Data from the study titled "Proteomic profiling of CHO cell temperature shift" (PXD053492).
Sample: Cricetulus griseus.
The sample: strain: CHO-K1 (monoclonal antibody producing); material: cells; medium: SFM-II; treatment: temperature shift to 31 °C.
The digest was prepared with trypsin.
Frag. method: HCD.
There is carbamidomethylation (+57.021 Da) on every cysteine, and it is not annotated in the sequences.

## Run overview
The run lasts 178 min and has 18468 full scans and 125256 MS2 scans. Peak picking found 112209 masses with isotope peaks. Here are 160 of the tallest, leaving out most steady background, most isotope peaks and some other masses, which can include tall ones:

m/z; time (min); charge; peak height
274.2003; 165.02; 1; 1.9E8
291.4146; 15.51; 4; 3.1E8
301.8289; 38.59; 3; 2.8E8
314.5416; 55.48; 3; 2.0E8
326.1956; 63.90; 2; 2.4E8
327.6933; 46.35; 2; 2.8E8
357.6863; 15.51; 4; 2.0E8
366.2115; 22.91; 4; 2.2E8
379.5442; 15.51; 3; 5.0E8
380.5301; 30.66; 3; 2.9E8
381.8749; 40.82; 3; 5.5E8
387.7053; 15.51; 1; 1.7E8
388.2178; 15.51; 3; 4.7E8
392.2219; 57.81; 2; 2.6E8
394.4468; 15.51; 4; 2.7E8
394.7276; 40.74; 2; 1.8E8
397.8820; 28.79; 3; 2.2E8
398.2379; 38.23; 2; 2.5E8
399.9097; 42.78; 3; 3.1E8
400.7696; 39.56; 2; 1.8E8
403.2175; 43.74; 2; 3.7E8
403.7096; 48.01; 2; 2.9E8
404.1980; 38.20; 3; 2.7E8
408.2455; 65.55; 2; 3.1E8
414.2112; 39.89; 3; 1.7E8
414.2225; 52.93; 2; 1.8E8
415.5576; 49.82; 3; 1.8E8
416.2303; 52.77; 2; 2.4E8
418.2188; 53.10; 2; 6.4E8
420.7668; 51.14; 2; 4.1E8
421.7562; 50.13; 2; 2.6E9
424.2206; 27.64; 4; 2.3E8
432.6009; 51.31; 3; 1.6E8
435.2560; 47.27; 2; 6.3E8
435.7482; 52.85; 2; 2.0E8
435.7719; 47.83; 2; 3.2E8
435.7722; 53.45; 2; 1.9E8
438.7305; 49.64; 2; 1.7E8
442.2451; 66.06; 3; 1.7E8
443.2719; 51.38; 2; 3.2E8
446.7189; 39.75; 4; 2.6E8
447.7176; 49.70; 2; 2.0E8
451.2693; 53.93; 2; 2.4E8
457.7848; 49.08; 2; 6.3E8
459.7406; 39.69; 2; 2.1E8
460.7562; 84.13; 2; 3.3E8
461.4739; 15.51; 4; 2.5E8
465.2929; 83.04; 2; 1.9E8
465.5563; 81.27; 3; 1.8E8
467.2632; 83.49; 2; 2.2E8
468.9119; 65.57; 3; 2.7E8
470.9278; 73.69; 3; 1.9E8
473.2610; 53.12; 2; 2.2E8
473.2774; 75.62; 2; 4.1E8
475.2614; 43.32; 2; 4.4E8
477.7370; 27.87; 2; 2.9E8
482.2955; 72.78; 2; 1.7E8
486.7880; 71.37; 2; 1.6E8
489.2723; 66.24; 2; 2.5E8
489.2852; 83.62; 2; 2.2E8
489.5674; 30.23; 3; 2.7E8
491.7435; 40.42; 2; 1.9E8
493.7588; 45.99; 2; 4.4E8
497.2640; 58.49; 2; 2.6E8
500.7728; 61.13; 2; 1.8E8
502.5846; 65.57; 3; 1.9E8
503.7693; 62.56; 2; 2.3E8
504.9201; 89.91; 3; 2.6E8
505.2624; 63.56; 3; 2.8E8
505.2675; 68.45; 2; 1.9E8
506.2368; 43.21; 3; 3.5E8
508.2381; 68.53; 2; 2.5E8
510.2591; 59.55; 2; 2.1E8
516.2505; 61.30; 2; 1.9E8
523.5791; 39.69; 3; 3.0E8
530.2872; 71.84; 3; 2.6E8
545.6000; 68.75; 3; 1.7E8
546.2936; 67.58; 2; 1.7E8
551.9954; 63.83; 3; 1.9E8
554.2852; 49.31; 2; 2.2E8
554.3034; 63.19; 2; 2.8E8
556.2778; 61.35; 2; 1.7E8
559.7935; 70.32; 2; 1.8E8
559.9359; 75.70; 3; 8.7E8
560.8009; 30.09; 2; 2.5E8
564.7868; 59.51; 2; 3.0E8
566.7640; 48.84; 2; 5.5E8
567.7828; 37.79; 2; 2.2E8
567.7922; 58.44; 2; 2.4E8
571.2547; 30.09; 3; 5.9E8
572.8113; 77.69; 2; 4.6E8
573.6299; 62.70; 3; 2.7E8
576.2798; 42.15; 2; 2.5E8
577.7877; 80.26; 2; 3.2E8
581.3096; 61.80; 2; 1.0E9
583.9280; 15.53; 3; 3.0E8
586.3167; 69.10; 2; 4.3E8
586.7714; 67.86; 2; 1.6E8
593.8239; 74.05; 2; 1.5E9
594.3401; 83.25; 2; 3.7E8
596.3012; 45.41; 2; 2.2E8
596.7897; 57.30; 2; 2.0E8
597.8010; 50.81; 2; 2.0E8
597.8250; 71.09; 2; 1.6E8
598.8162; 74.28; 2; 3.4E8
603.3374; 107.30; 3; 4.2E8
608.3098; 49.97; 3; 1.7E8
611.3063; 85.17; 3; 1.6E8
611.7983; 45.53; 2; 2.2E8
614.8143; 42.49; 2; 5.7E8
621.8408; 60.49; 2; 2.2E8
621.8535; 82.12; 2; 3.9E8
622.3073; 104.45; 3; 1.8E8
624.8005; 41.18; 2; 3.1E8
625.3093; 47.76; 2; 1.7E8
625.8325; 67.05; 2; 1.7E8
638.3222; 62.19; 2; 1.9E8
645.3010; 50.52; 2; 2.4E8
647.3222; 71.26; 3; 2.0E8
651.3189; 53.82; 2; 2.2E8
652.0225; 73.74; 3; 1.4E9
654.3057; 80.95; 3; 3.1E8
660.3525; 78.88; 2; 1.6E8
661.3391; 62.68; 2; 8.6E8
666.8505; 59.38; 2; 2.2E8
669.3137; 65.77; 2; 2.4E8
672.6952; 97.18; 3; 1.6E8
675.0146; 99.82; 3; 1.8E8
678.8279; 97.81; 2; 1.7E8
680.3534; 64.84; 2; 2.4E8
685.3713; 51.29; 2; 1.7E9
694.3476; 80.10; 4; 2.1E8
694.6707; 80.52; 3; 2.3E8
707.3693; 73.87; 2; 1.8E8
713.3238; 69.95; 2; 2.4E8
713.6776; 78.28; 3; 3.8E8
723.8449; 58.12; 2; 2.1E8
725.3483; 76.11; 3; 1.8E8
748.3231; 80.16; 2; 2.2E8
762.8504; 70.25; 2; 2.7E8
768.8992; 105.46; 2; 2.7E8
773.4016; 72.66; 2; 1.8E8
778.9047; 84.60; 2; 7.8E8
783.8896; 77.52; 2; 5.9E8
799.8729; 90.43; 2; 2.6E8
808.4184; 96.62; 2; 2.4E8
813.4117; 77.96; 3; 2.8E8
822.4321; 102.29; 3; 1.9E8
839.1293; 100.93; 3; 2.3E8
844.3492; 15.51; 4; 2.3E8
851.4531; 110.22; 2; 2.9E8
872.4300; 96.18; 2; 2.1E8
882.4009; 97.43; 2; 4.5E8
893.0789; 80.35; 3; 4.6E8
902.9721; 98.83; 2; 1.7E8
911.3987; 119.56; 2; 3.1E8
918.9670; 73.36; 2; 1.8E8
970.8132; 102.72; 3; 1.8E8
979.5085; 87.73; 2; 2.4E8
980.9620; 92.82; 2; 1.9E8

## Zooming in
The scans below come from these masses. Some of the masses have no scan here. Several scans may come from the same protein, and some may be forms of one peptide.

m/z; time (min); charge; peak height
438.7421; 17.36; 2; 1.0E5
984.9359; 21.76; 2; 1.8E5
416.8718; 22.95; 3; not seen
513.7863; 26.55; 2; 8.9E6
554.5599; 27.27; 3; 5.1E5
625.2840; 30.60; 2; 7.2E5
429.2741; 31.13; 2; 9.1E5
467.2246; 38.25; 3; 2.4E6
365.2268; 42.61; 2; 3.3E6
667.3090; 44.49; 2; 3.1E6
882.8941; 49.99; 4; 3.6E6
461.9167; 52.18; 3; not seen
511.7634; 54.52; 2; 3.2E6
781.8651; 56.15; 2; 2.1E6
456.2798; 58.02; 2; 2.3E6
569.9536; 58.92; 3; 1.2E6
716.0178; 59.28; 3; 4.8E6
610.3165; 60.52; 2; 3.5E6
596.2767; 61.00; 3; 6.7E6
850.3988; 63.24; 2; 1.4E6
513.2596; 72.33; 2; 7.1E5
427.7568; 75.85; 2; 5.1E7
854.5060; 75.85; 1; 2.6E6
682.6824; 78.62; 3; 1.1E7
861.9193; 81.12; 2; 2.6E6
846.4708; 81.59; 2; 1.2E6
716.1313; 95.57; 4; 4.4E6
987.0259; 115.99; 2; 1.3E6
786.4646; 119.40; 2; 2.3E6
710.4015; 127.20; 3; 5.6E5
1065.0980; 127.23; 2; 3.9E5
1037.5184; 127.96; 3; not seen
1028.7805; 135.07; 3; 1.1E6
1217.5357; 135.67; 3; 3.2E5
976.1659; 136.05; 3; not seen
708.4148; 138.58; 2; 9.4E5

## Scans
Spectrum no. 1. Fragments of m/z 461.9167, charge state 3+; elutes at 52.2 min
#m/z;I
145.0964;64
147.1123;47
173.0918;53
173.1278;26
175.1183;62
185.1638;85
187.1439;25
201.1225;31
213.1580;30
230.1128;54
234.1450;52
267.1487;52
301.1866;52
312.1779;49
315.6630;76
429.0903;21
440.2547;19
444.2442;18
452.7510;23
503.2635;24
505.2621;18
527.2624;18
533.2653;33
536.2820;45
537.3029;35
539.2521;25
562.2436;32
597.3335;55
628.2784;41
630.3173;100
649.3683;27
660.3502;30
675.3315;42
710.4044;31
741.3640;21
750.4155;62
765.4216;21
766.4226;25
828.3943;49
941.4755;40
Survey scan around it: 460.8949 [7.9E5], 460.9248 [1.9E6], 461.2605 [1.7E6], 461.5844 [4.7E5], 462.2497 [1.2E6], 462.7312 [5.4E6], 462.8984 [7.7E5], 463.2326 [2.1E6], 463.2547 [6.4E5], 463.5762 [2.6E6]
Proposed sequence: VLTQLSLNSDHR selected as M+1
Posterior probability: 99%
From: Protein odr-4 homolog (Odr4, G3GWV8)
Peak identities: 175.1183 -> y1, 185.1638 -> a2, 213.1580 -> b2, 312.1779 -> y2, 628.2784 -> y5, 741.3640 -> y6, 828.3943 -> y7, 941.4755 -> y8

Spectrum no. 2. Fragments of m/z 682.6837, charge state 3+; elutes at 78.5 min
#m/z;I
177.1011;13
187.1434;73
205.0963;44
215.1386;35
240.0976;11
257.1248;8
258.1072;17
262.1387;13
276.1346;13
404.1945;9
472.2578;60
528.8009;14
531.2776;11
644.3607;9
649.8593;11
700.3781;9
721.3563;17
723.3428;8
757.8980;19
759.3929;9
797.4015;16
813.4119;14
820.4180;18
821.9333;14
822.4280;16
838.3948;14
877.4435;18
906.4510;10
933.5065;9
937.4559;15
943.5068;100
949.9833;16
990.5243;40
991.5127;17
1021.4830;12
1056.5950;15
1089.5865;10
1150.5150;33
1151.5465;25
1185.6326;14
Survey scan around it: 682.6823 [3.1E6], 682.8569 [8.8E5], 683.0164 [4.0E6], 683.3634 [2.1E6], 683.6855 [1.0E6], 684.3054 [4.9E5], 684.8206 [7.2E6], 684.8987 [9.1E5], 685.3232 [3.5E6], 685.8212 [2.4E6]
Proposed sequence: FGAQQDTIEIPEKDLVDK
Posterior probability: 99%
From: DNA replication licensing factor MCM2 (Mcm2, G3H7V9)
Peak identities: 177.1011 -> a2, 187.1434 -> internal-TI-CO, 205.0963 -> b2, 215.1386 -> internal-TI, 257.1248 -> internal-QQ, 262.1387 -> y2, 276.1346 -> b3, 404.1945 -> b4, 472.2578 -> y8++, 528.8009 -> y9++, 649.8593 -> y11++, 700.3781 -> y12++, 757.8980 -> y13++, 813.4119 -> y14-NH3++, 821.9333 -> y14++, 822.4280 -> y14++ 13C, 877.4435 -> y15-NH3++, 943.5068 -> y8, 949.9833 -> y17++, 1056.5950 -> y9, 1185.6326 -> y10
Likely also present: SSTVGLVTLNDMK (2+), giving 644.3607 -> b7, 721.3563 -> y6, 820.4180 -> y7, 933.5065 -> y8, 990.5243 -> y9, 1089.5865 -> y10

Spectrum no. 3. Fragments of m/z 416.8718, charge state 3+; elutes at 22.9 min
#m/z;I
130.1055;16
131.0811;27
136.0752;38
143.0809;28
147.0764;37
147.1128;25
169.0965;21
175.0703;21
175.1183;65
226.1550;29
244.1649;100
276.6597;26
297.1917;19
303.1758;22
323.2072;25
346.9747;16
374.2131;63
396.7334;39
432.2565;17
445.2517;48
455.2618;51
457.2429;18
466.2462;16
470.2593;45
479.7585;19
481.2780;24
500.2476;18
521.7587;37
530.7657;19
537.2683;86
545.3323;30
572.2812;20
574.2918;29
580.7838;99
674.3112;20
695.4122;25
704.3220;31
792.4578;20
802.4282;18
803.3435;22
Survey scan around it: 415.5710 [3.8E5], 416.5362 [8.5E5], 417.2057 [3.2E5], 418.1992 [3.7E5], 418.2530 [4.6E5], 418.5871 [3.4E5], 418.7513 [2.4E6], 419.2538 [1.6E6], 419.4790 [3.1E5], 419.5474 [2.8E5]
Proposed sequence: STEEQELEKR
Posterior probability: 95%
From: Targeting protein for Xklp2 isoform X1 (Tpx2, A0A9J7G6C5)
Peak identities: 175.1183 -> y1, 432.2565 -> y3, 457.2429 -> y7-H2O++, 466.2462 -> y7++, 521.7587 -> y8-H2O++, 530.7657 -> y8++, 545.3323 -> y4, 572.2812 -> y9-H2O++, 802.4282 -> y6
Likely also present: SSDRLDEAAQR (3+), giving 175.0703 -> b2, 303.1758 -> y2, 374.2131 -> y3, 445.2517 -> y4, 574.2918 -> y5, 674.3112 -> b6

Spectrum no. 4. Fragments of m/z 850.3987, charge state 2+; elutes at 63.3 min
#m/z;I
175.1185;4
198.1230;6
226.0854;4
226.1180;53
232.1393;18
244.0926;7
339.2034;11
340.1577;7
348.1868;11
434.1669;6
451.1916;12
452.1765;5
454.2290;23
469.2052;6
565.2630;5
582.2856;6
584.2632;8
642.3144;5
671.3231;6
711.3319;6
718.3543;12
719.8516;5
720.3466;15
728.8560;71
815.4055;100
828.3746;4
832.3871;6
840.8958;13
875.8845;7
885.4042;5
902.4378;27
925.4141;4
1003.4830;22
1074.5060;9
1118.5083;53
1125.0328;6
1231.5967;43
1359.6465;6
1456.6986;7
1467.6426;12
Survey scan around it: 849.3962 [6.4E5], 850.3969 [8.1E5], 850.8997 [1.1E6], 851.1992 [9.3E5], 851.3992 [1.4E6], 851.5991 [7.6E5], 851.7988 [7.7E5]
Proposed sequence: ENPQLDTSPPCLGGSK
Posterior probability: 99%
From: BolA-like protein 1 (Bola1, A0A9J7H901)
Peak identities: 198.1230 -> internal-PQ-CO, 226.0854 -> b2-H2O, 226.1180 -> internal-PQ, 244.0926 -> b2, 339.2034 -> internal-PQL, 340.1577 -> internal-NPQ, 348.1868 -> y4, 451.1916 -> b4-H2O, 452.1765 -> b4-NH3, 454.2290 -> internal-PQLD, 469.2052 -> b4, 565.2630 -> b5-NH3, 582.2856 -> b5, 671.3231 -> y13-H2O++, 718.3543 -> y7, 719.8516 -> y14-H2O++, 720.3466 -> y14-NH3++, 728.8560 -> y14++, 815.4055 -> y8, 902.4378 -> y9, 1003.4830 -> y10, 1118.5083 -> y11, 1231.5967 -> y12, 1359.6465 -> y13, 1456.6986 -> y14

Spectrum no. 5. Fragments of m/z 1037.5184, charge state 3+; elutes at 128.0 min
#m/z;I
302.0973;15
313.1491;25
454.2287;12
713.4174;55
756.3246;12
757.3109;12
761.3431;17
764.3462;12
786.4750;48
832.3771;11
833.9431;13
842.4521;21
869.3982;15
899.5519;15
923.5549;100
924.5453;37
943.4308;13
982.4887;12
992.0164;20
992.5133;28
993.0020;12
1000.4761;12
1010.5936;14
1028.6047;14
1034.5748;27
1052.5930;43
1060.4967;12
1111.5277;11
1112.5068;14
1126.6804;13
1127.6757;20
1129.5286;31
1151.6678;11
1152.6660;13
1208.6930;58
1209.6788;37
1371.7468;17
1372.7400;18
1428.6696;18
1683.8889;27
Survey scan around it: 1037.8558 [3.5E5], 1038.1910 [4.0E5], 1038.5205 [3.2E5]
Proposed sequence: none found

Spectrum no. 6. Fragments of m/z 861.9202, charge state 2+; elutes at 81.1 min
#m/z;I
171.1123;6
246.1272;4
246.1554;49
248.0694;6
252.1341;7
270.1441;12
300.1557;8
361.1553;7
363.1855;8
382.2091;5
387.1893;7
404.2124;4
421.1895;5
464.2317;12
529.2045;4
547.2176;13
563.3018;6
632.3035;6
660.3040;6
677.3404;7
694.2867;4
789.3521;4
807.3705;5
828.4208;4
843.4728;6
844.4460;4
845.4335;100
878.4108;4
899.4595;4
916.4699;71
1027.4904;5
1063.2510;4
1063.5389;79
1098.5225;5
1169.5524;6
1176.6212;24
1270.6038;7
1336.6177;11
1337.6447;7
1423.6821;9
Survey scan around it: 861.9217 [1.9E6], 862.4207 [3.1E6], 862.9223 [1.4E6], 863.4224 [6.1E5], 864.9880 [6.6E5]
Proposed sequence: LGESCLFAPANVTSEK
Posterior probability: 99%
From: 3-hydroxyacyl-CoA dehydrogenase type-2 (Hsd17b10, G3H7U0)
Peak identities: 171.1123 -> b2, 248.0694 -> internal-SC, 300.1557 -> b3, 361.1553 -> internal-SCL, 363.1855 -> y3, 382.2091 -> internal-PANV, 387.1893 -> b4, 421.1895 -> internal-CLF, 464.2317 -> y4, 529.2045 -> b5-H2O, 547.2176 -> b5, 563.3018 -> y5, 632.3035 -> a6, 660.3040 -> b6, 677.3404 -> y6, 789.3521 -> b7-H2O, 807.3705 -> b7, 845.4335 -> y8, 878.4108 -> b8, 916.4699 -> y9, 1063.5389 -> y10, 1176.6212 -> y11, 1423.6821 -> y13

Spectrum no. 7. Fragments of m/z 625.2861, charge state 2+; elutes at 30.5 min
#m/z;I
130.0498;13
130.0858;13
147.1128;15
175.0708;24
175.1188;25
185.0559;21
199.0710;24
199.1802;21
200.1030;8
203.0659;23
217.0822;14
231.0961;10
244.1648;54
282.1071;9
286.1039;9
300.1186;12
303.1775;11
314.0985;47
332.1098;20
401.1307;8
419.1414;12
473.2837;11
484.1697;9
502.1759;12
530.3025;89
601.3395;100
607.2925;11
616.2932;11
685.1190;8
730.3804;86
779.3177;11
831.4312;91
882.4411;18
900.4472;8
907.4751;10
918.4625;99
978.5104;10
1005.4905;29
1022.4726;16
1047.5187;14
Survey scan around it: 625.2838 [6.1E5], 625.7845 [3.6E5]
Proposed sequence: DSESTEAGGIQR
Posterior probability: 99%
From: Sorting nexin-9 (H671_2g5527, A0A061IJ46)
Peak identities: 175.0708 -> a2, 175.1188 -> y1, 185.0559 -> b2-H2O, 199.0710 -> internal-SE-H2O, 203.0659 -> b2, 217.0822 -> internal-SE, 231.0961 -> internal-TE, 303.1775 -> y2, 314.0985 -> b3-H2O, 332.1098 -> b3, 401.1307 -> b4-H2O, 419.1414 -> b4, 473.2837 -> y4, 502.1759 -> b5-H2O, 530.3025 -> y5, 601.3395 -> y6, 730.3804 -> y7, 831.4312 -> y8, 900.4472 -> y9-H2O, 918.4625 -> y9, 1047.5187 -> y10

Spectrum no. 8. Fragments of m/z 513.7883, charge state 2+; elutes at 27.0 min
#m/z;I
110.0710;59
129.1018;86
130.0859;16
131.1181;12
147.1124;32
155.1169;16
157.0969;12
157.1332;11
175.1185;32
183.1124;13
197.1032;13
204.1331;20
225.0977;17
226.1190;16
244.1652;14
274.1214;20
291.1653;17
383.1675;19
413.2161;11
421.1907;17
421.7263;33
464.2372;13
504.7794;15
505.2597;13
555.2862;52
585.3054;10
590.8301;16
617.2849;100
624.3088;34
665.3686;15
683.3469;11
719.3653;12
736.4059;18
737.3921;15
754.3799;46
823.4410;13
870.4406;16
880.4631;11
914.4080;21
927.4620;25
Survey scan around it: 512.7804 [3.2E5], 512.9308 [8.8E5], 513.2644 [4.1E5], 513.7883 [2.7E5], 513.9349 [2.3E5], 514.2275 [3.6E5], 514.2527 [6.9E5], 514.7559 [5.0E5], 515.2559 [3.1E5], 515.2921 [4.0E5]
Proposed sequence: [+42.0106]-AGRPAVAASGK
Posterior probability: 90%
From: Cytochrome b-c1 complex subunit 7 (LOC100762374, A0A8C2MX17)
Peak identities: 129.1018 -> y1-H2O, 130.0859 -> y1-NH3, 147.1124 -> y1, 204.1331 -> y2, 291.1653 -> y3, 504.7794 -> prec-H2O++, 665.3686 -> b7, 736.4059 -> b8, 823.4410 -> b9, 880.4631 -> b10
Likely also present: ICAQPGPER (2+), giving 175.1185 -> y1, 274.1214 -> b2, 555.2862 -> y5, 683.3469 -> y6, 754.3799 -> y7, 914.4080 -> y8

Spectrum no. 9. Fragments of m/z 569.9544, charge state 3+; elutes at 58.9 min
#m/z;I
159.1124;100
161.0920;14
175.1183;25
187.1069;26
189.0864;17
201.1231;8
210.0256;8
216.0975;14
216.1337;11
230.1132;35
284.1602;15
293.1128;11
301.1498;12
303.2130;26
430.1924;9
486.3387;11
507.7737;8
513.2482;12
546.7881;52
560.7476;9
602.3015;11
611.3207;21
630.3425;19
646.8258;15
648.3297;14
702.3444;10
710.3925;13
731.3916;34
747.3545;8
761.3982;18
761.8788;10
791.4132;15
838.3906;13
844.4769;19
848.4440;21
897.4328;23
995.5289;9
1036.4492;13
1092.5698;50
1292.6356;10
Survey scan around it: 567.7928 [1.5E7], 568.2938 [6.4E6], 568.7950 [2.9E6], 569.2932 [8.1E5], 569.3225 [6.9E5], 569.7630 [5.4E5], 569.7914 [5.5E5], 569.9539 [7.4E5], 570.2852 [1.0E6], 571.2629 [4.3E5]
Proposed sequence: SVTQAEPFSLETDKR
Posterior probability: 99%
From: Targeting protein for Xklp2 isoform X1 (Tpx2, A0A9J7G6C5)
Peak identities: 159.1124 -> a2, 175.1183 -> y1, 187.1069 -> b2, 201.1231 -> internal-VT, 230.1132 -> internal-TQ, 301.1498 -> internal-TQA, 303.2130 -> y2, 430.1924 -> internal-TQAE, 546.7881 -> y9++, 602.3015 -> y10-H2O++, 646.8258 -> y11++, 648.3297 -> y5, 702.3444 -> y12-NH3++, 848.4440 -> y7, 1092.5698 -> y9, 1292.6356 -> y11

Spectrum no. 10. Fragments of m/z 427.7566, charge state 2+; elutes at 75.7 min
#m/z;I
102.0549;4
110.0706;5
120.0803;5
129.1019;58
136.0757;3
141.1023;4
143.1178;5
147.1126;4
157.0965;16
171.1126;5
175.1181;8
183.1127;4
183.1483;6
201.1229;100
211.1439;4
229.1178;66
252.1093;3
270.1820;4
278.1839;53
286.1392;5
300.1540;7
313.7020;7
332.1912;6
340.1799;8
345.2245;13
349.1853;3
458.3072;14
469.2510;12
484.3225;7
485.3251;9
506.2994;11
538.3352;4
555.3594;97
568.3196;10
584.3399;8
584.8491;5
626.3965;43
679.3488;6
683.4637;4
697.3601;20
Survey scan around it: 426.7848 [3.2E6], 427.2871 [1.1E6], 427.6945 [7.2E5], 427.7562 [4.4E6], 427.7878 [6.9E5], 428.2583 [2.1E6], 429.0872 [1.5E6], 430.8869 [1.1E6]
Proposed sequence: DLAPLGIR
Posterior probability: 99%
From: 3-hydroxyacyl-CoA dehydrogenase type-2 (Hsd17b10, G3H7U0)
Peak identities: 143.1178 -> internal-LG-CO, 171.1126 -> internal-LG, 175.1181 -> y1, 183.1483 -> internal-PL-CO, 201.1229 -> a2, 211.1439 -> internal-PL, 229.1178 -> b2, 278.1839 -> y5++, 300.1540 -> b3, 313.7020 -> y6++, 345.2245 -> y3, 458.3072 -> y4, 538.3352 -> y5-NH3, 555.3594 -> y5, 626.3965 -> y6

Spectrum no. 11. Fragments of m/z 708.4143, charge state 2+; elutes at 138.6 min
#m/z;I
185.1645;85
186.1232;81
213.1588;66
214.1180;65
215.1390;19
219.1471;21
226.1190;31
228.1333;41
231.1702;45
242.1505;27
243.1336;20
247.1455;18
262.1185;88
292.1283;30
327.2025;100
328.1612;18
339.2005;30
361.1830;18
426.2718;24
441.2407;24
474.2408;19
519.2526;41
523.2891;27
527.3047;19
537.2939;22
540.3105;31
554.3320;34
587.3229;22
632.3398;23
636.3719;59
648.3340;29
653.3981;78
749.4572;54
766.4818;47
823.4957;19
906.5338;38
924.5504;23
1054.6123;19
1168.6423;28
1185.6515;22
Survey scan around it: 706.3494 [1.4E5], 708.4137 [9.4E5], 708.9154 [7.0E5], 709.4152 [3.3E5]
Proposed sequence: VLNVNLLGTFNVI
Posterior probability: 99%
From: 3-hydroxyacyl-CoA dehydrogenase type-2 (Hsd17b10, G3H7U0)
Peak identities: 185.1645 -> a2, 186.1232 -> internal-NV-CO, 213.1588 -> b2, 214.1180 -> internal-NV, 228.1333 -> internal-LN, 231.1702 -> y2, 262.1185 -> internal-FN, 327.2025 -> b3, 328.1612 -> internal-NVN, 426.2718 -> b4, 523.2891 -> b5-NH3, 540.3105 -> b5, 632.3398 -> y6-H2O, 636.3719 -> b6-NH3, 653.3981 -> b6, 749.4572 -> b7-NH3, 766.4818 -> b7, 823.4957 -> b8, 906.5338 -> b9-H2O, 924.5504 -> b9, 1168.6423 -> b11-NH3, 1185.6515 -> b11

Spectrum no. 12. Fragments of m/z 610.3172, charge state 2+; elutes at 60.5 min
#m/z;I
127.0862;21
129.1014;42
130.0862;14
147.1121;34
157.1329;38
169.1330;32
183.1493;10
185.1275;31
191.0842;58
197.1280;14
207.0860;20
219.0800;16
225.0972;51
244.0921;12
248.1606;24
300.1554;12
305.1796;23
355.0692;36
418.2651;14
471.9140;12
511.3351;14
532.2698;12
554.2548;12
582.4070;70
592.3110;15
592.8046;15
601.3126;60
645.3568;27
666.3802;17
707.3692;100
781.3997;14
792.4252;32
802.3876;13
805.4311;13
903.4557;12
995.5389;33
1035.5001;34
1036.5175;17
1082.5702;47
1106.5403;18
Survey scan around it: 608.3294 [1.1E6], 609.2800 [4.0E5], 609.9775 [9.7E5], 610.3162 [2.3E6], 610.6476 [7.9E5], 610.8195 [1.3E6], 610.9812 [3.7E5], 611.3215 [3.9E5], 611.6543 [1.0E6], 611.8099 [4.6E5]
Proposed sequence: HSTLDFTLGTK
Posterior probability: 99%
From: Spermine synthase (Sms, A0A8C2LC58)
Peak identities: 129.1014 -> y1-H2O, 130.0862 -> y1-NH3, 147.1121 -> y1, 207.0860 -> b2-H2O, 225.0972 -> b2, 248.1606 -> y2, 305.1796 -> y3, 418.2651 -> y4, 554.2548 -> b5, 601.3126 -> prec-H2O++, 666.3802 -> y6, 781.3997 -> y7, 995.5389 -> y9, 1082.5702 -> y10

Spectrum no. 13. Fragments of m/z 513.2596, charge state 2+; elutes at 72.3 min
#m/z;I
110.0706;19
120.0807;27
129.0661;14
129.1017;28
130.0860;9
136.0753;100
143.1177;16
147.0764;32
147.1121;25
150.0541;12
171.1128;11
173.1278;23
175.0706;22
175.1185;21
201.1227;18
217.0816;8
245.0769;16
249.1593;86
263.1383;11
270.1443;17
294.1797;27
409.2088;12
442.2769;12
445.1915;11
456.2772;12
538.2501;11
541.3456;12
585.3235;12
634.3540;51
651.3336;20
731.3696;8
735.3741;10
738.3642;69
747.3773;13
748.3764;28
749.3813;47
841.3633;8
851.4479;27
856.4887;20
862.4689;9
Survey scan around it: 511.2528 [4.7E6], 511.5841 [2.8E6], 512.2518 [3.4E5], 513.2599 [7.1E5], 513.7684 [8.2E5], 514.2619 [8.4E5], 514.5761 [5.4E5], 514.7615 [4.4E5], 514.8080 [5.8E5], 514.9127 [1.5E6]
Proposed sequence: SSLSLEDFK
Posterior probability: 99%
From: Serine/threonine-protein kinase N1 (I79_008389, G3HD16)
Peak identities: 120.0807 -> immonium F, 129.1017 -> y1-H2O, 130.0860 -> y1-NH3, 147.0764 -> a2, 147.1121 -> y1, 175.0706 -> b2, 270.1443 -> b3-H2O, 294.1797 -> y2, 409.2088 -> y3, 445.1915 -> internal-SLED, 538.2501 -> y4, 651.3336 -> y5, 738.3642 -> y6, 851.4479 -> y7

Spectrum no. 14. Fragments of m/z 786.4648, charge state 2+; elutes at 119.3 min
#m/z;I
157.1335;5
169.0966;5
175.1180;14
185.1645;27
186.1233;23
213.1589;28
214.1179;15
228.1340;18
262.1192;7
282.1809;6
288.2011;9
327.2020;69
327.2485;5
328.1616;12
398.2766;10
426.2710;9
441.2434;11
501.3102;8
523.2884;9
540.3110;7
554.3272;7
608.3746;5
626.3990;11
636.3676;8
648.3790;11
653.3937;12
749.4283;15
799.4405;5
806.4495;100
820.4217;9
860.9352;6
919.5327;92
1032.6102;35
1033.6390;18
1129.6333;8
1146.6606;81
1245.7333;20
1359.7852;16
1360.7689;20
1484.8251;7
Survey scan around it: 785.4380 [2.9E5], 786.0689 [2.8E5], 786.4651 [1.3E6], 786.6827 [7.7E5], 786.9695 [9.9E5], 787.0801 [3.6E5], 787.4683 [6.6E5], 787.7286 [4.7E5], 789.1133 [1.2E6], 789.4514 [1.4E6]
Relative to scan 11, the neutral mass is about 156.10 Da heavier. Recurring here: scan 11's b2, b3, b4, b5 and b6.
Proposed sequence: VLNVNLLGTFNVIR
Posterior probability: 99%
From: 3-hydroxyacyl-CoA dehydrogenase type-2 (Hsd17b10, G3H7U0)
Peak identities: 175.1180 -> y1, 185.1645 -> a2, 186.1233 -> internal-NV-CO, 213.1589 -> b2, 214.1179 -> internal-NV, 228.1340 -> internal-LN, 262.1192 -> internal-FN, 288.2011 -> y2, 327.2020 -> b3, 328.1616 -> internal-NVN, 398.2766 -> a4, 426.2710 -> b4, 441.2434 -> internal-LNVN, 501.3102 -> y4, 523.2884 -> b5-NH3, 540.3110 -> b5, 636.3676 -> b6-NH3, 648.3790 -> y5, 653.3937 -> b6, 749.4283 -> y6, 806.4495 -> y7, 919.5327 -> y8, 1032.6102 -> y9, 1129.6333 -> y10-NH3, 1146.6606 -> y10, 1245.7333 -> y11, 1359.7852 -> y12

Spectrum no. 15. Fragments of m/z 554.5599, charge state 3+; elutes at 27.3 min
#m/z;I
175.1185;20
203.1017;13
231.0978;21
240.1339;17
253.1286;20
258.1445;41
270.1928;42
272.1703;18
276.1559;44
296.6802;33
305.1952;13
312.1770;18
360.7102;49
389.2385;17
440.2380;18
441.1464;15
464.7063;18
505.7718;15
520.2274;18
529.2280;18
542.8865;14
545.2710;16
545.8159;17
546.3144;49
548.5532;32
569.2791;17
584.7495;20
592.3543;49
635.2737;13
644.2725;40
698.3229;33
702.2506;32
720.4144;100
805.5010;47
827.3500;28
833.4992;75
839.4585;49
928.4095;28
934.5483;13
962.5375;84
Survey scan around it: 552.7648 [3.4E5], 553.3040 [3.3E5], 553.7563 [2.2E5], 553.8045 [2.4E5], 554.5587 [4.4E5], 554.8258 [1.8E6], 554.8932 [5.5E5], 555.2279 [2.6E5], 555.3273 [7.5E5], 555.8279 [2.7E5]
Proposed sequence: QDMTEETEEEQHR
Posterior probability: 99%
From: Band 4.1-like protein 2 (Epb41l2, A0A061IIW3)
Peak identities: 175.1185 -> y1, 312.1770 -> y2, 440.2380 -> y3, 464.7063 -> y7++, 520.2274 -> y8-H2O++, 529.2280 -> y8++, 548.5532 -> prec-H2O+++, 569.2791 -> y4, 584.7495 -> y9-H2O++, 635.2737 -> y10-H2O++, 644.2725 -> y10++, 698.3229 -> y5, 827.3500 -> y6, 928.4095 -> y7
Likely also present: RLPPQQIEK (2+), giving 270.1928 -> b2, 276.1559 -> y2, 389.2385 -> y3, 592.3543 -> b5, 720.4144 -> b6, 833.4992 -> b7, 839.4585 -> y7, 962.5375 -> b8

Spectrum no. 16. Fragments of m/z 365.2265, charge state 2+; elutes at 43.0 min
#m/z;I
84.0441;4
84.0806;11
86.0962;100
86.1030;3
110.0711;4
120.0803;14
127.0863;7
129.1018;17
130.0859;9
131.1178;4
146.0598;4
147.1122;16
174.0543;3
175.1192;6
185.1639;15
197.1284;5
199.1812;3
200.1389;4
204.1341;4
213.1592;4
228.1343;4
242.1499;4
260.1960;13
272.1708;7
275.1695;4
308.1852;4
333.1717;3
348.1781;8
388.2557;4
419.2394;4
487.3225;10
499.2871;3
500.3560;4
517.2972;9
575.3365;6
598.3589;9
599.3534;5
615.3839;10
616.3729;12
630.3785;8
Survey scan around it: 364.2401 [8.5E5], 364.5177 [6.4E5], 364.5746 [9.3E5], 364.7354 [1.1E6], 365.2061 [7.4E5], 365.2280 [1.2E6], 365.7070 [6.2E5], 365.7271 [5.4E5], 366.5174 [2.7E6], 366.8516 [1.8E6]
Proposed sequence: VLELAGK
Posterior probability: 98%
From: Glutamine amidotransferase like class 1 domain containing 3A (Gatd3, A0A8C2MM68)
Peak identities: 84.0441 -> immonium E-H2O, 84.0806 -> immonium K-NH3, 86.0962 -> immonium L/I, 129.1018 -> y1-H2O, 130.0859 -> y1-NH3, 147.1122 -> y1, 185.1639 -> a2, 204.1341 -> y2, 213.1592 -> b2, 242.1499 -> internal-LAG, 275.1695 -> y3, 388.2557 -> y4, 499.2871 -> y5-H2O, 517.2972 -> y5, 630.3785 -> y6

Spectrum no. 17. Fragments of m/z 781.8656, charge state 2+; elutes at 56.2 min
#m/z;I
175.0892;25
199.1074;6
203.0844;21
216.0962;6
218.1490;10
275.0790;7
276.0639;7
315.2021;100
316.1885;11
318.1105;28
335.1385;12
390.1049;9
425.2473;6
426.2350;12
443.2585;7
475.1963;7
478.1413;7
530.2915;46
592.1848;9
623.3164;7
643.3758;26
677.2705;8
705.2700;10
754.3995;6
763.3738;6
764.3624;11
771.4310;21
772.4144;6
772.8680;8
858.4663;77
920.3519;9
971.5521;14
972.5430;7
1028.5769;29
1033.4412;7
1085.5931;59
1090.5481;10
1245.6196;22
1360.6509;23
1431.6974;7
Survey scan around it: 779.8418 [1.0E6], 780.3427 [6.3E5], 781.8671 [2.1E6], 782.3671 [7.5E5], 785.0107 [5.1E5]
Proposed sequence: MADCGGLSQISQPAK
Posterior probability: 75%
Other possibilities: none of these 25%
Peak identities: 175.0892 -> a2, 203.0844 -> b2, 216.0962 -> internal-SQ, 218.1490 -> y2, 275.0790 -> internal-CGG, 276.0639 -> internal-DC, 315.2021 -> y3, 318.1105 -> b3, 390.1049 -> internal-DCGG, 425.2473 -> y4-H2O, 426.2350 -> y4-NH3, 443.2585 -> y4, 478.1413 -> b4, 530.2915 -> y5, 592.1848 -> b6, 623.3164 -> y12++, 643.3758 -> y6, 677.2705 -> a7, 705.2700 -> b7, 754.3995 -> y7-NH3, 771.4310 -> y7, 772.8680 -> prec-H2O++, 858.4663 -> y8, 920.3519 -> b9, 971.5521 -> y9, 1028.5769 -> y10, 1033.4412 -> b10, 1085.5931 -> y11, 1245.6196 -> y12, 1360.6509 -> y13, 1431.6974 -> y14

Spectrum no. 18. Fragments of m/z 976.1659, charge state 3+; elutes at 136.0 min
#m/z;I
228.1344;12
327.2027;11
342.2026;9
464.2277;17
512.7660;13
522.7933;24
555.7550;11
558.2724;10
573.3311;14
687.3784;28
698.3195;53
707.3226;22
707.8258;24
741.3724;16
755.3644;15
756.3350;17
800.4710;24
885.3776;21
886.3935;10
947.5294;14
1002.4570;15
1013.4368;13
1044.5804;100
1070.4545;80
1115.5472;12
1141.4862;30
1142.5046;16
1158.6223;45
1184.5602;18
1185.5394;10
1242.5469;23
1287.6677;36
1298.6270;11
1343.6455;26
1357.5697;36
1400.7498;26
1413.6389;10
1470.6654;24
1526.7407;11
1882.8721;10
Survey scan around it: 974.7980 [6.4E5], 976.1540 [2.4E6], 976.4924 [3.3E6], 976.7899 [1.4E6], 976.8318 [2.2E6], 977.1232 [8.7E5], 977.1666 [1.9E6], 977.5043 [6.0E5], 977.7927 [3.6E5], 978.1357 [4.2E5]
Proposed sequence: LGDPAEYAHMVQTIIENPFLNGEVIR
Posterior probability: 90%
From: 3-hydroxyacyl-CoA dehydrogenase type-2 (Hsd17b10, G3H7U0)
Peak identities: 342.2026 -> internal-EVI, 522.7933 -> y9++, 573.3311 -> y5, 687.3784 -> y6, 698.3195 -> b13-H2O++, 707.3226 -> b13++, 707.8258 -> b13++ 13C, 755.3644 -> b14-NH3++, 800.4710 -> y7, 947.5294 -> y8, 1044.5804 -> y9, 1158.6223 -> y10, 1287.6677 -> y11, 1400.7498 -> y12, 1413.6389 -> b13, 1526.7407 -> b14, 1882.8721 -> b17
Likely also present: QVVIDGETCLLDILDTAGLEEYSAM[+15.9949]R (3+), giving 228.1344 -> b2, 327.2027 -> b3, 741.3724 -> b7, 1002.4570 -> b9, 1142.5046 -> y10, 1343.6455 -> b12

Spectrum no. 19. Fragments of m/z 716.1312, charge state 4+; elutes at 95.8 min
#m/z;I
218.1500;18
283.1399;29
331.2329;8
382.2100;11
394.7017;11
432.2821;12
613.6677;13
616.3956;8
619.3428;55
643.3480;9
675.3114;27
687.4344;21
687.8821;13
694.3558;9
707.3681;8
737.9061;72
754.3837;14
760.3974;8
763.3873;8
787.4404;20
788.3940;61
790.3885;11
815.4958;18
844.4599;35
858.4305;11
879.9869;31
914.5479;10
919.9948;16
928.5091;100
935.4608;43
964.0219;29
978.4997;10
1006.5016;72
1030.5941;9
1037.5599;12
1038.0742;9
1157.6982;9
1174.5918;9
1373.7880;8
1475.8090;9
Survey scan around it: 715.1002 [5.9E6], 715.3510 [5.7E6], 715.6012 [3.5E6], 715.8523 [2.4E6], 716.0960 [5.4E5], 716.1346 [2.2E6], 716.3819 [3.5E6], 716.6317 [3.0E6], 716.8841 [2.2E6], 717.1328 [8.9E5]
Proposed sequence: KLGESCLFAPANVTSEKDVQAALTLAK
Posterior probability: 99%
From: 3-hydroxyacyl-CoA dehydrogenase type-2 (Hsd17b10, G3H7U0)
Peak identities: 218.1500 -> y2, 283.1399 -> internal-PAN, 331.2329 -> y3, 382.2100 -> internal-PANV, 394.7017 -> b7++, 432.2821 -> y4, 616.3956 -> y6, 619.3428 -> y18+++, 675.3114 -> b6, 687.4344 -> y7, 694.3558 -> b13++, 737.9061 -> y14++, 760.3974 -> a7, 787.4404 -> y15++, 788.3940 -> b7, 815.4958 -> y8, 844.4599 -> y16++, 879.9869 -> y17++, 919.9948 -> y18-NH3++, 928.5091 -> y18++, 935.4608 -> b8, 964.0219 -> y19++, 978.4997 -> a9, 1006.5016 -> b9, 1037.5599 -> y20++, 1157.6982 -> y11, 1174.5918 -> b11

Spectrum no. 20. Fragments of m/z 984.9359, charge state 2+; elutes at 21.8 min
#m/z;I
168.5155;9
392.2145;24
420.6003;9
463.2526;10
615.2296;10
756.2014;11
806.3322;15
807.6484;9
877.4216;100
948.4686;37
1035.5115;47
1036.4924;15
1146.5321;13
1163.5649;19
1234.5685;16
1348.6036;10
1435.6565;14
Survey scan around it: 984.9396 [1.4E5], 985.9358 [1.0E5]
Proposed sequence: SSQGSSSNAQSAPSETASASK
Posterior probability: 90%
From: Protein kinase C-binding protein 1 isoform X1 (Zmynd8, A0A9J7GD89)
Peak identities: 392.2145 -> y4, 463.2526 -> y5, 806.3322 -> b9, 877.4216 -> y9, 948.4686 -> y10, 1035.5115 -> y11, 1146.5321 -> y12-NH3, 1163.5649 -> y12, 1234.5685 -> y13, 1435.6565 -> y15

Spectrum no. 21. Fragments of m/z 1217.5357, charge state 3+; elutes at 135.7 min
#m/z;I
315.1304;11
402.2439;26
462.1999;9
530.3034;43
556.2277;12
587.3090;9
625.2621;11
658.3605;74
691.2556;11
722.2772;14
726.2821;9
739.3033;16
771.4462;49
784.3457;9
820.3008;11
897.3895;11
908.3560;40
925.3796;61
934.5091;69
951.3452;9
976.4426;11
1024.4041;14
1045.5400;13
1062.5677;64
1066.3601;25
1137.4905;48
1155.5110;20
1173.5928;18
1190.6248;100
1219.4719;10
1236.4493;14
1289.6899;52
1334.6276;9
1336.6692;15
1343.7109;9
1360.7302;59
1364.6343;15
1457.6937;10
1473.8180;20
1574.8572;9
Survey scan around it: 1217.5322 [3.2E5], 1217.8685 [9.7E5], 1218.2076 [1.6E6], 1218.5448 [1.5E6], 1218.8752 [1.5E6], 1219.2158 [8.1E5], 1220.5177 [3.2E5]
Proposed sequence: unassigned

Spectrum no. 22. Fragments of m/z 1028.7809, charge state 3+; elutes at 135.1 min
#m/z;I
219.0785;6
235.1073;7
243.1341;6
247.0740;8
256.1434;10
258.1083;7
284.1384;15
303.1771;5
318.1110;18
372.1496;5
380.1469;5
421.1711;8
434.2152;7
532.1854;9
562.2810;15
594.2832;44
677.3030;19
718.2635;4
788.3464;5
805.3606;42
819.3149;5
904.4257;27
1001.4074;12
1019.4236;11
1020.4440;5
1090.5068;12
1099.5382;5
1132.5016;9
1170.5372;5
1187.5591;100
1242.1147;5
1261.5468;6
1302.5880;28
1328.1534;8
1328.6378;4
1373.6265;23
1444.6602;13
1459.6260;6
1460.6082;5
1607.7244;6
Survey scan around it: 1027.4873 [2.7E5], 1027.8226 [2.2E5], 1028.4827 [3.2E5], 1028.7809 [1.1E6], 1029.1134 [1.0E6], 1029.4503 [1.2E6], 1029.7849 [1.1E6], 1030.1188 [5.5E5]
Proposed sequence: DAANCWTSLLESEYAADPWVQDQMQR
Posterior probability: 99%
From: NudC domain-containing protein 2 (Nudcd2, A0A061HZY1)
Peak identities: 235.1073 -> internal-YA, 243.1341 -> internal-LE, 256.1434 -> internal-PW-CO, 258.1083 -> b3, 284.1384 -> internal-PW, 303.1771 -> y2, 372.1496 -> b4, 380.1469 -> internal-SEY, 421.1711 -> internal-YAAD, 434.2152 -> y3, 532.1854 -> b5, 562.2810 -> y4, 594.2832 -> y9++, 677.3030 -> y5, 718.2635 -> b6, 805.3606 -> y6, 819.3149 -> b7, 904.4257 -> y7, 1001.4074 -> b9-H2O, 1019.4236 -> b9, 1090.5068 -> y8, 1132.5016 -> b10, 1170.5372 -> y9-NH3, 1187.5591 -> y9, 1261.5468 -> b11, 1302.5880 -> y10, 1373.6265 -> y11, 1444.6602 -> y12, 1459.6260 -> b13-H2O, 1460.6082 -> b13-NH3, 1607.7244 -> y13

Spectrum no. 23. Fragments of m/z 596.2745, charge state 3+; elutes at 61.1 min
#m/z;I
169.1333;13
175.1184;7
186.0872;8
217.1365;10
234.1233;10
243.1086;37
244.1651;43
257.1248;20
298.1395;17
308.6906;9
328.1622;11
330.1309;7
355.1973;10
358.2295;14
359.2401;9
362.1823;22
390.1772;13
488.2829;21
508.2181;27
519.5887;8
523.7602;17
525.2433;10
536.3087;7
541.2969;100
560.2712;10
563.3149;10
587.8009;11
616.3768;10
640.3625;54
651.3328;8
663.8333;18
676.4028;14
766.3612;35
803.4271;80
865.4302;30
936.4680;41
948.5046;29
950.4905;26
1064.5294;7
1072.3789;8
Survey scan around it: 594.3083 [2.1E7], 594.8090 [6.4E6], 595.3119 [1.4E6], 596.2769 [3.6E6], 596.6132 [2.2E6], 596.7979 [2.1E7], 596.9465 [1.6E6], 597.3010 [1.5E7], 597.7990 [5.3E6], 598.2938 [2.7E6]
Proposed sequence: DDVMHETEDVKEAIR
Posterior probability: 90%
From: Cytochrome b-c1 complex subunit 7 (LOC100762374, A0A8C2MX17)
Peak identities: 175.1184 -> y1, 308.6906 -> y5++, 330.1309 -> b3, 358.2295 -> y6++, 359.2401 -> y3, 488.2829 -> y4, 616.3768 -> y5, 663.8333 -> y11++, 1072.3789 -> b9

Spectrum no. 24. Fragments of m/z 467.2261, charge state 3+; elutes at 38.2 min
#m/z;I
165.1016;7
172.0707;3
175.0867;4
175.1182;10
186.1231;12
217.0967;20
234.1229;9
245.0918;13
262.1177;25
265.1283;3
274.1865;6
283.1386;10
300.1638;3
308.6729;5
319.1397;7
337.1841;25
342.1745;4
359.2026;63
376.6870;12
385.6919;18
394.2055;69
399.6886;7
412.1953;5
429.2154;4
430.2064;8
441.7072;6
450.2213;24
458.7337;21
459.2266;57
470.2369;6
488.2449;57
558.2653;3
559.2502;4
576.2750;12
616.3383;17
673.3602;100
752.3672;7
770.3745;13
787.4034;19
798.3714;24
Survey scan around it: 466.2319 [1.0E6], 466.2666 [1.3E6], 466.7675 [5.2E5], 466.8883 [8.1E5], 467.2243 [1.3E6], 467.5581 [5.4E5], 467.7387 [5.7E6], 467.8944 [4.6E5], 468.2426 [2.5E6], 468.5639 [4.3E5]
Proposed sequence: unassigned

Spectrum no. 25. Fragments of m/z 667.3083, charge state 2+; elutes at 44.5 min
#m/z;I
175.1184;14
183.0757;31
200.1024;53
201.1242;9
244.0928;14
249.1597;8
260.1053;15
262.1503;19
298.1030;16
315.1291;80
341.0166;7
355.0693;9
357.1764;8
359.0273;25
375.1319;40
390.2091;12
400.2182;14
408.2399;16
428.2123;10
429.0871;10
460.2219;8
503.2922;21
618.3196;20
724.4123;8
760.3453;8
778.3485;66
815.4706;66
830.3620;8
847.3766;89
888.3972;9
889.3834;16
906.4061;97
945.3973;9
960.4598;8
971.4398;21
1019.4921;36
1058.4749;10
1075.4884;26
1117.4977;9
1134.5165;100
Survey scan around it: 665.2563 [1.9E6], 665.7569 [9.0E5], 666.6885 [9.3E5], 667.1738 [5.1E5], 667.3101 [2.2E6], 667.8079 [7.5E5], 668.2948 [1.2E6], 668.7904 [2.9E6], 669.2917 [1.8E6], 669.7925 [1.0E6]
Proposed sequence: AQDIQCDLQSR
Posterior probability: 99%
From: NudC domain-containing protein 2 (Nudcd2, A0A061HZY1)
Peak identities: 175.1184 -> y1, 183.0757 -> b2-NH3, 200.1024 -> b2, 244.0928 -> internal-QD, 262.1503 -> y2, 298.1030 -> b3-NH3, 315.1291 -> b3, 357.1764 -> internal-QDI, 390.2091 -> y3, 400.2182 -> a4, 428.2123 -> b4, 503.2922 -> y4, 618.3196 -> y5, 760.3453 -> y6-H2O, 778.3485 -> y6, 888.3972 -> y7-H2O, 889.3834 -> y7-NH3, 906.4061 -> y7, 1019.4921 -> y8, 1117.4977 -> y9-NH3, 1134.5165 -> y9

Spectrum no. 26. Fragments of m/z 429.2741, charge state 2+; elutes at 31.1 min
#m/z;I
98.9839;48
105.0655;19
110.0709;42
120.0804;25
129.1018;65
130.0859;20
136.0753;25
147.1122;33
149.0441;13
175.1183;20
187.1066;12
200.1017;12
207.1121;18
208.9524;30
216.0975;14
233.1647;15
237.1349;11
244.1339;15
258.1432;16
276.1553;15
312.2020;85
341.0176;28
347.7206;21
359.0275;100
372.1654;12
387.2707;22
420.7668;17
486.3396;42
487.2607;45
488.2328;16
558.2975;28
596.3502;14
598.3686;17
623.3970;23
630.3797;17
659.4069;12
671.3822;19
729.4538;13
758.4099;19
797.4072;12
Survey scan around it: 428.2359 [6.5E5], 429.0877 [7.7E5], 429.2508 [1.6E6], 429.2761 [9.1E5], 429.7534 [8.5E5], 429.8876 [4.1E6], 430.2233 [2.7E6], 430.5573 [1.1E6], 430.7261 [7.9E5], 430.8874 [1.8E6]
Proposed sequence: KVLELAGK
Posterior probability: 90%
From: Glutamine amidotransferase like class 1 domain containing 3A (Gatd3, A0A8C2MM68)
Peak identities: 129.1018 -> y1-H2O, 130.0859 -> y1-NH3, 147.1122 -> y1, 187.1066 -> y2-NH3, 258.1432 -> y3-NH3, 420.7668 -> prec-NH3++, 630.3797 -> y6, 729.4538 -> y7
Likely also present: YAHVVLR (2+), giving 175.1183 -> y1, 372.1654 -> b3, 387.2707 -> y3, 486.3396 -> y4, 623.3970 -> y5

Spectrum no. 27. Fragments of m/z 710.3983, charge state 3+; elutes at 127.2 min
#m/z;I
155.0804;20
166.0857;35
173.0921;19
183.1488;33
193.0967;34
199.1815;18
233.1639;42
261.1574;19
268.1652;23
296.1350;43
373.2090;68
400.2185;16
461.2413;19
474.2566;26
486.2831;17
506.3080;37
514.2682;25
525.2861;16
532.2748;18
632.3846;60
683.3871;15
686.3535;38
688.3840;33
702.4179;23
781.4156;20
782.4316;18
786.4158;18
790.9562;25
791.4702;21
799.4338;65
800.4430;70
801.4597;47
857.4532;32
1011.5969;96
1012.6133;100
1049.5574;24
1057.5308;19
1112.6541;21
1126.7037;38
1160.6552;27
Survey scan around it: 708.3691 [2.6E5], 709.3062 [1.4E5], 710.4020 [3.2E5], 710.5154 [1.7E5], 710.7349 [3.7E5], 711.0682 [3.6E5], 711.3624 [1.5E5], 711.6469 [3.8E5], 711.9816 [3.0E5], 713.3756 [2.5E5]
Proposed sequence: VM[+15.9949]TIAPGLFATPLLTTLPEK
Posterior probability: 99%
From: 3-hydroxyacyl-CoA dehydrogenase type-2 (Hsd17b10, G3H7U0)
Peak identities: 268.1652 -> internal-PGL, 373.2090 -> y3, 461.2413 -> b4, 486.2831 -> y4, 506.3080 -> y9++, 514.2682 -> b5-H2O, 532.2748 -> b5, 686.3535 -> b7, 688.3840 -> y6, 781.4156 -> b8-H2O, 790.9562 -> y15-NH3++, 799.4338 -> b8, 801.4597 -> y7, 1011.5969 -> y9, 1112.6541 -> y10

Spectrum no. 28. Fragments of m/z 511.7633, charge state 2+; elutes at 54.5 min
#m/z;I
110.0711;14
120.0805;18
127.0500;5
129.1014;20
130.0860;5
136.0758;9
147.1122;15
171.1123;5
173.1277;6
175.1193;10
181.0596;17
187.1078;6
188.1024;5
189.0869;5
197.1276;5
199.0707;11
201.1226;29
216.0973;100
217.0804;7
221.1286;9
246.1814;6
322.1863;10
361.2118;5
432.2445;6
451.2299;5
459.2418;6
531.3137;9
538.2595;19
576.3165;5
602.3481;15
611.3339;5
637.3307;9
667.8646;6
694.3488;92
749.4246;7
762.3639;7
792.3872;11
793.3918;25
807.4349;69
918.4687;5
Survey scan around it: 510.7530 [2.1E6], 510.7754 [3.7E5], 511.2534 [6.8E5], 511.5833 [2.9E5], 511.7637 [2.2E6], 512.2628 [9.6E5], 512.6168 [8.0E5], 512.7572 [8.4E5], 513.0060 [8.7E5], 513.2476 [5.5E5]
Proposed sequence: SQIGVSEFR
Posterior probability: 99%
From: Metal cation symporter ZIP14 (Slc39a14, A0A8C2MQ63)
Peak identities: 120.0805 -> immonium F, 171.1123 -> internal-IG, 175.1193 -> y1, 187.1078 -> internal-VS, 188.1024 -> a2, 189.0869 -> internal-SE-CO, 199.0707 -> b2-NH3, 216.0973 -> b2, 217.0804 -> internal-SE, 322.1863 -> y2, 451.2299 -> y3, 459.2418 -> y8-H2O++, 538.2595 -> y4, 637.3307 -> y5, 694.3488 -> y6, 807.4349 -> y7, 918.4687 -> y8-NH3

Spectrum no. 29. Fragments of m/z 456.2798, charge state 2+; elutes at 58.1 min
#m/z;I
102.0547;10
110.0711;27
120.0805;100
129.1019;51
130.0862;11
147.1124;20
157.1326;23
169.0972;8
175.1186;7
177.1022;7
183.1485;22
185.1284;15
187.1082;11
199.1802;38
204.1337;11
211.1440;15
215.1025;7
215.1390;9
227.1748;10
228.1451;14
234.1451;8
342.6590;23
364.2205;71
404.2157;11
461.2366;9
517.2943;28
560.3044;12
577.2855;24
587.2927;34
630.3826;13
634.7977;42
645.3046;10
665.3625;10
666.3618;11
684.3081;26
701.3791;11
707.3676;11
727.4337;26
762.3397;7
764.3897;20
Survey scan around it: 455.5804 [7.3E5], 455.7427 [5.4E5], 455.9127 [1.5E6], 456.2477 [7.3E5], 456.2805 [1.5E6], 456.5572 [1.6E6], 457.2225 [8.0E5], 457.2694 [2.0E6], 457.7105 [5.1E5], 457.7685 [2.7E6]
Proposed sequence: LAPLLAEGK
Posterior probability: 90%
Other possibilities: AIPLALEGK 10%
Another sequence also explains some of the peaks.
From: Band 4.1-like protein 2 (Epb41l2, A0A061IIW3)
Peak identities (top candidate): 102.0547 -> immonium E, 129.1019 -> y1-H2O, 130.0862 -> y1-NH3, 147.1124 -> y1, 157.1326 -> a2, 185.1284 -> b2, 187.1082 -> y2-NH3, 204.1337 -> y2, 364.2205 -> y7++, 404.2157 -> y4, 517.2943 -> y5, 630.3826 -> y6, 727.4337 -> y7

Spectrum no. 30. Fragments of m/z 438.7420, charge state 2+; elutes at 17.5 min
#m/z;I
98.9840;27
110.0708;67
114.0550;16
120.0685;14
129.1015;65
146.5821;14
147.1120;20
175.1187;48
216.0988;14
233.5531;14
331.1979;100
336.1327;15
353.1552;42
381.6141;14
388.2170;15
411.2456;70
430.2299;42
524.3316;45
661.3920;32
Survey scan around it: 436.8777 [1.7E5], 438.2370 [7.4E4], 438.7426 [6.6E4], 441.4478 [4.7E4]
Proposed sequence: TNHIHVR
Posterior probability: 99%
From: DNA replication licensing factor MCM2 (Mcm2, G3H7V9)
Peak identities: 110.0708 -> immonium H, 175.1187 -> y1, 216.0988 -> b2, 331.1979 -> y5++, 336.1327 -> b3-NH3, 353.1552 -> b3, 388.2170 -> y6++, 411.2456 -> y3, 430.2299 -> prec-NH3++, 524.3316 -> y4, 661.3920 -> y5

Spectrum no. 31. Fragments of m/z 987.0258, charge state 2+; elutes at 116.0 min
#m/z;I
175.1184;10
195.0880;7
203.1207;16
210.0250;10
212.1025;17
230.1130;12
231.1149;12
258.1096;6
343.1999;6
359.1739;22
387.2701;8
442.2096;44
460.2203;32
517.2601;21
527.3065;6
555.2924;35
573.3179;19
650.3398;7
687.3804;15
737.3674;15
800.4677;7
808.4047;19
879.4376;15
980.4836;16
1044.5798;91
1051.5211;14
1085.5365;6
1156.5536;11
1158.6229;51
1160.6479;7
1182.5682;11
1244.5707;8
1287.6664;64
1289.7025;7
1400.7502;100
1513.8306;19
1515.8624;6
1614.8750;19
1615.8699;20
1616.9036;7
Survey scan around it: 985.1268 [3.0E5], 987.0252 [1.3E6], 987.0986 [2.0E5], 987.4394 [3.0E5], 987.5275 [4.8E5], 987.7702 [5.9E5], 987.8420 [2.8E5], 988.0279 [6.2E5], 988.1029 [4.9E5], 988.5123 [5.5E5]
Relative to scan 18, this peptide measures about 953.44 Da lighter. The peaks in common include that scan's y6, y7, y9, y10 and y11.
Proposed sequence: MVQTIIENPFLNGEVIR
Posterior probability: 99%
From: 3-hydroxyacyl-CoA dehydrogenase type-2 (Hsd17b10, G3H7U0)
Peak identities: 175.1184 -> y1, 203.1207 -> a2, 212.1025 -> internal-NP, 230.1130 -> internal-QT, 231.1149 -> b2, 359.1739 -> b3, 387.2701 -> y3, 442.2096 -> b4-H2O, 460.2203 -> b4, 555.2924 -> b5-H2O, 687.3804 -> y6, 800.4677 -> y7, 1044.5798 -> y9, 1158.6229 -> y10, 1287.6664 -> y11, 1513.8306 -> y13, 1614.8750 -> y14, 1615.8699 -> y14 13C

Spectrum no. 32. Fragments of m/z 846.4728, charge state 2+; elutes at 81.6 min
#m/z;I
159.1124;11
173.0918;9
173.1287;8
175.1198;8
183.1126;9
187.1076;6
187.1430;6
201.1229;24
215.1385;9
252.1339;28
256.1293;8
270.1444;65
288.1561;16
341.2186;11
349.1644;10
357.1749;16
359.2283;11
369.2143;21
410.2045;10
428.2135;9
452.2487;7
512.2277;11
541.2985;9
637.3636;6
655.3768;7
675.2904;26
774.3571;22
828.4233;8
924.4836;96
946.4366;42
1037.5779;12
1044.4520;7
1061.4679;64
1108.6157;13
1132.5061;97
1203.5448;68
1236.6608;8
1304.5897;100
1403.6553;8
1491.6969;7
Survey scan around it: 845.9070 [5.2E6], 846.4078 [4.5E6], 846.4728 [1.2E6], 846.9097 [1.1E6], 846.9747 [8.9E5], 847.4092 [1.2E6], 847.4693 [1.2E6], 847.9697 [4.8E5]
Proposed sequence: TLLQQALPPEAQQVR
Posterior probability: 90%
From: ADP-ribosylation factor-binding protein GGA1 isoform X2 (Gga1, A0A3L7I329)
Peak identities: 175.1198 -> y1, 187.1430 -> a2, 215.1385 -> b2, 637.3636 -> b6-H2O, 655.3768 -> b6, 924.4836 -> y8, 1037.5779 -> y9, 1108.6157 -> y10, 1236.6608 -> y11

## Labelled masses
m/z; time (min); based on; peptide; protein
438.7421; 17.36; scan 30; TNHIHVR; Mcm2
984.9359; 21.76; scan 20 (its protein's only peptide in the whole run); SSQGSSSNAQSAPSETASASK; Zmynd8 (rests on one peptide)
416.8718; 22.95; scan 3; STEEQELEKR; Tpx2
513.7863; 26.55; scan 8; [+42.0106]-AGRPAVAASGK; Cytochrome b-c1 complex subunit 7 (A0A8C2MX17)
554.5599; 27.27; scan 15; QDMTEETEEEQHR; Epb41l2
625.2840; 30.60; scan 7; DSESTEAGGIQR; Sorting nexin-9 (A0A061IJ46)
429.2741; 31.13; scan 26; KVLELAGK; Gatd3
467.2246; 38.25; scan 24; not assigned; -
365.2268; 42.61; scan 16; VLELAGK; Gatd3
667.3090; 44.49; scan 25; AQDIQCDLQSR; Nudcd2
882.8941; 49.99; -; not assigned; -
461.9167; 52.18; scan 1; VLTQLSLNSDHR selected as M+1; Odr4
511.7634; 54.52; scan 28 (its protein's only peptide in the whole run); SQIGVSEFR; Slc39a14 (rests on one peptide)
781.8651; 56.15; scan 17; MADCGGLSQISQPAK (uncertain); -
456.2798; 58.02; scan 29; LAPLLAEGK; Epb41l2
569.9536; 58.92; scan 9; SVTQAEPFSLETDKR; Tpx2
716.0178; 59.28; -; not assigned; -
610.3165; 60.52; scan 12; HSTLDFTLGTK; Sms
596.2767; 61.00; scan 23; DDVMHETEDVKEAIR; Cytochrome b-c1 complex subunit 7 (A0A8C2MX17)
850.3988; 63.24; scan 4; ENPQLDTSPPCLGGSK; Bola1
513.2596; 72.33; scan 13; SSLSLEDFK; Serine/threonine-protein kinase N1 (G3HD16)
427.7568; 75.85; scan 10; DLAPLGIR; Hsd17b10
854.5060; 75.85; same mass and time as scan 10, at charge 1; DLAPLGIR; Hsd17b10
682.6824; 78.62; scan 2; FGAQQDTIEIPEKDLVDK; Mcm2
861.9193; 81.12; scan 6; LGESCLFAPANVTSEK; Hsd17b10
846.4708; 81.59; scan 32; TLLQQALPPEAQQVR; Gga1
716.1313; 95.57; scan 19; KLGESCLFAPANVTSEKDVQAALTLAK; Hsd17b10
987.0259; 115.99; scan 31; MVQTIIENPFLNGEVIR; Hsd17b10
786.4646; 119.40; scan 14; VLNVNLLGTFNVIR; Hsd17b10
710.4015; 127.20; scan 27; VM[+15.9949]TIAPGLFATPLLTTLPEK; Hsd17b10
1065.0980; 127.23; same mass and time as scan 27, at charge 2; VM[+15.9949]TIAPGLFATPLLTTLPEK; Hsd17b10
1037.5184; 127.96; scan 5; not assigned; -
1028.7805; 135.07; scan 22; DAANCWTSLLESEYAADPWVQDQMQR; Nudcd2
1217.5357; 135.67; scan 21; not assigned; -
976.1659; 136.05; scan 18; LGDPAEYAHMVQTIIENPFLNGEVIR; Hsd17b10
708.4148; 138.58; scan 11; VLNVNLLGTFNVI; Hsd17b10

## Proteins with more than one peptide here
- Scans 2 and 30: 2 peptides of DNA replication licensing factor MCM2 (Mcm2, G3H7V9). These scans cover residues 279-285 and 852-869 of its 905 residues.
- Scans 3 and 9: 2 peptides of Targeting protein for Xklp2 isoform X1 (Tpx2, A0A9J7G6C5). These scans cover residues 209-218 and 588-602 of its 748 residues.
- Scans 6, 10, 11, 14, 18, 19, 27 and 31: 8 peptides of 3-hydroxyacyl-CoA dehydrogenase type-2 (Hsd17b10, G3H7U0). These scans cover residues 53-79, 117-130, 185-212 and 227-252 of its 261 residues.
- Scans 8 and 23: 2 peptides of Cytochrome b-c1 complex subunit 7 (LOC100762374, A0A8C2MX17). These scans cover residues 2-12 and 35-49 of its 111 residues.
- Scans 15 and 29: 2 peptides of Band 4.1-like protein 2 (Epb41l2, A0A061IIW3). These scans cover residues 597-605 and 881-893 of its 1050 residues.
- Scans 16 and 26: 2 peptides of Glutamine amidotransferase like class 1 domain containing 3A (Gatd3, A0A8C2MM68). These scans cover residues 259-266 of its 266 residues.
- Scans 22 and 25: 2 peptides of NudC domain-containing protein 2 (Nudcd2, A0A061HZY1). These scans cover residues 40-50 and 95-120 of its 157 residues.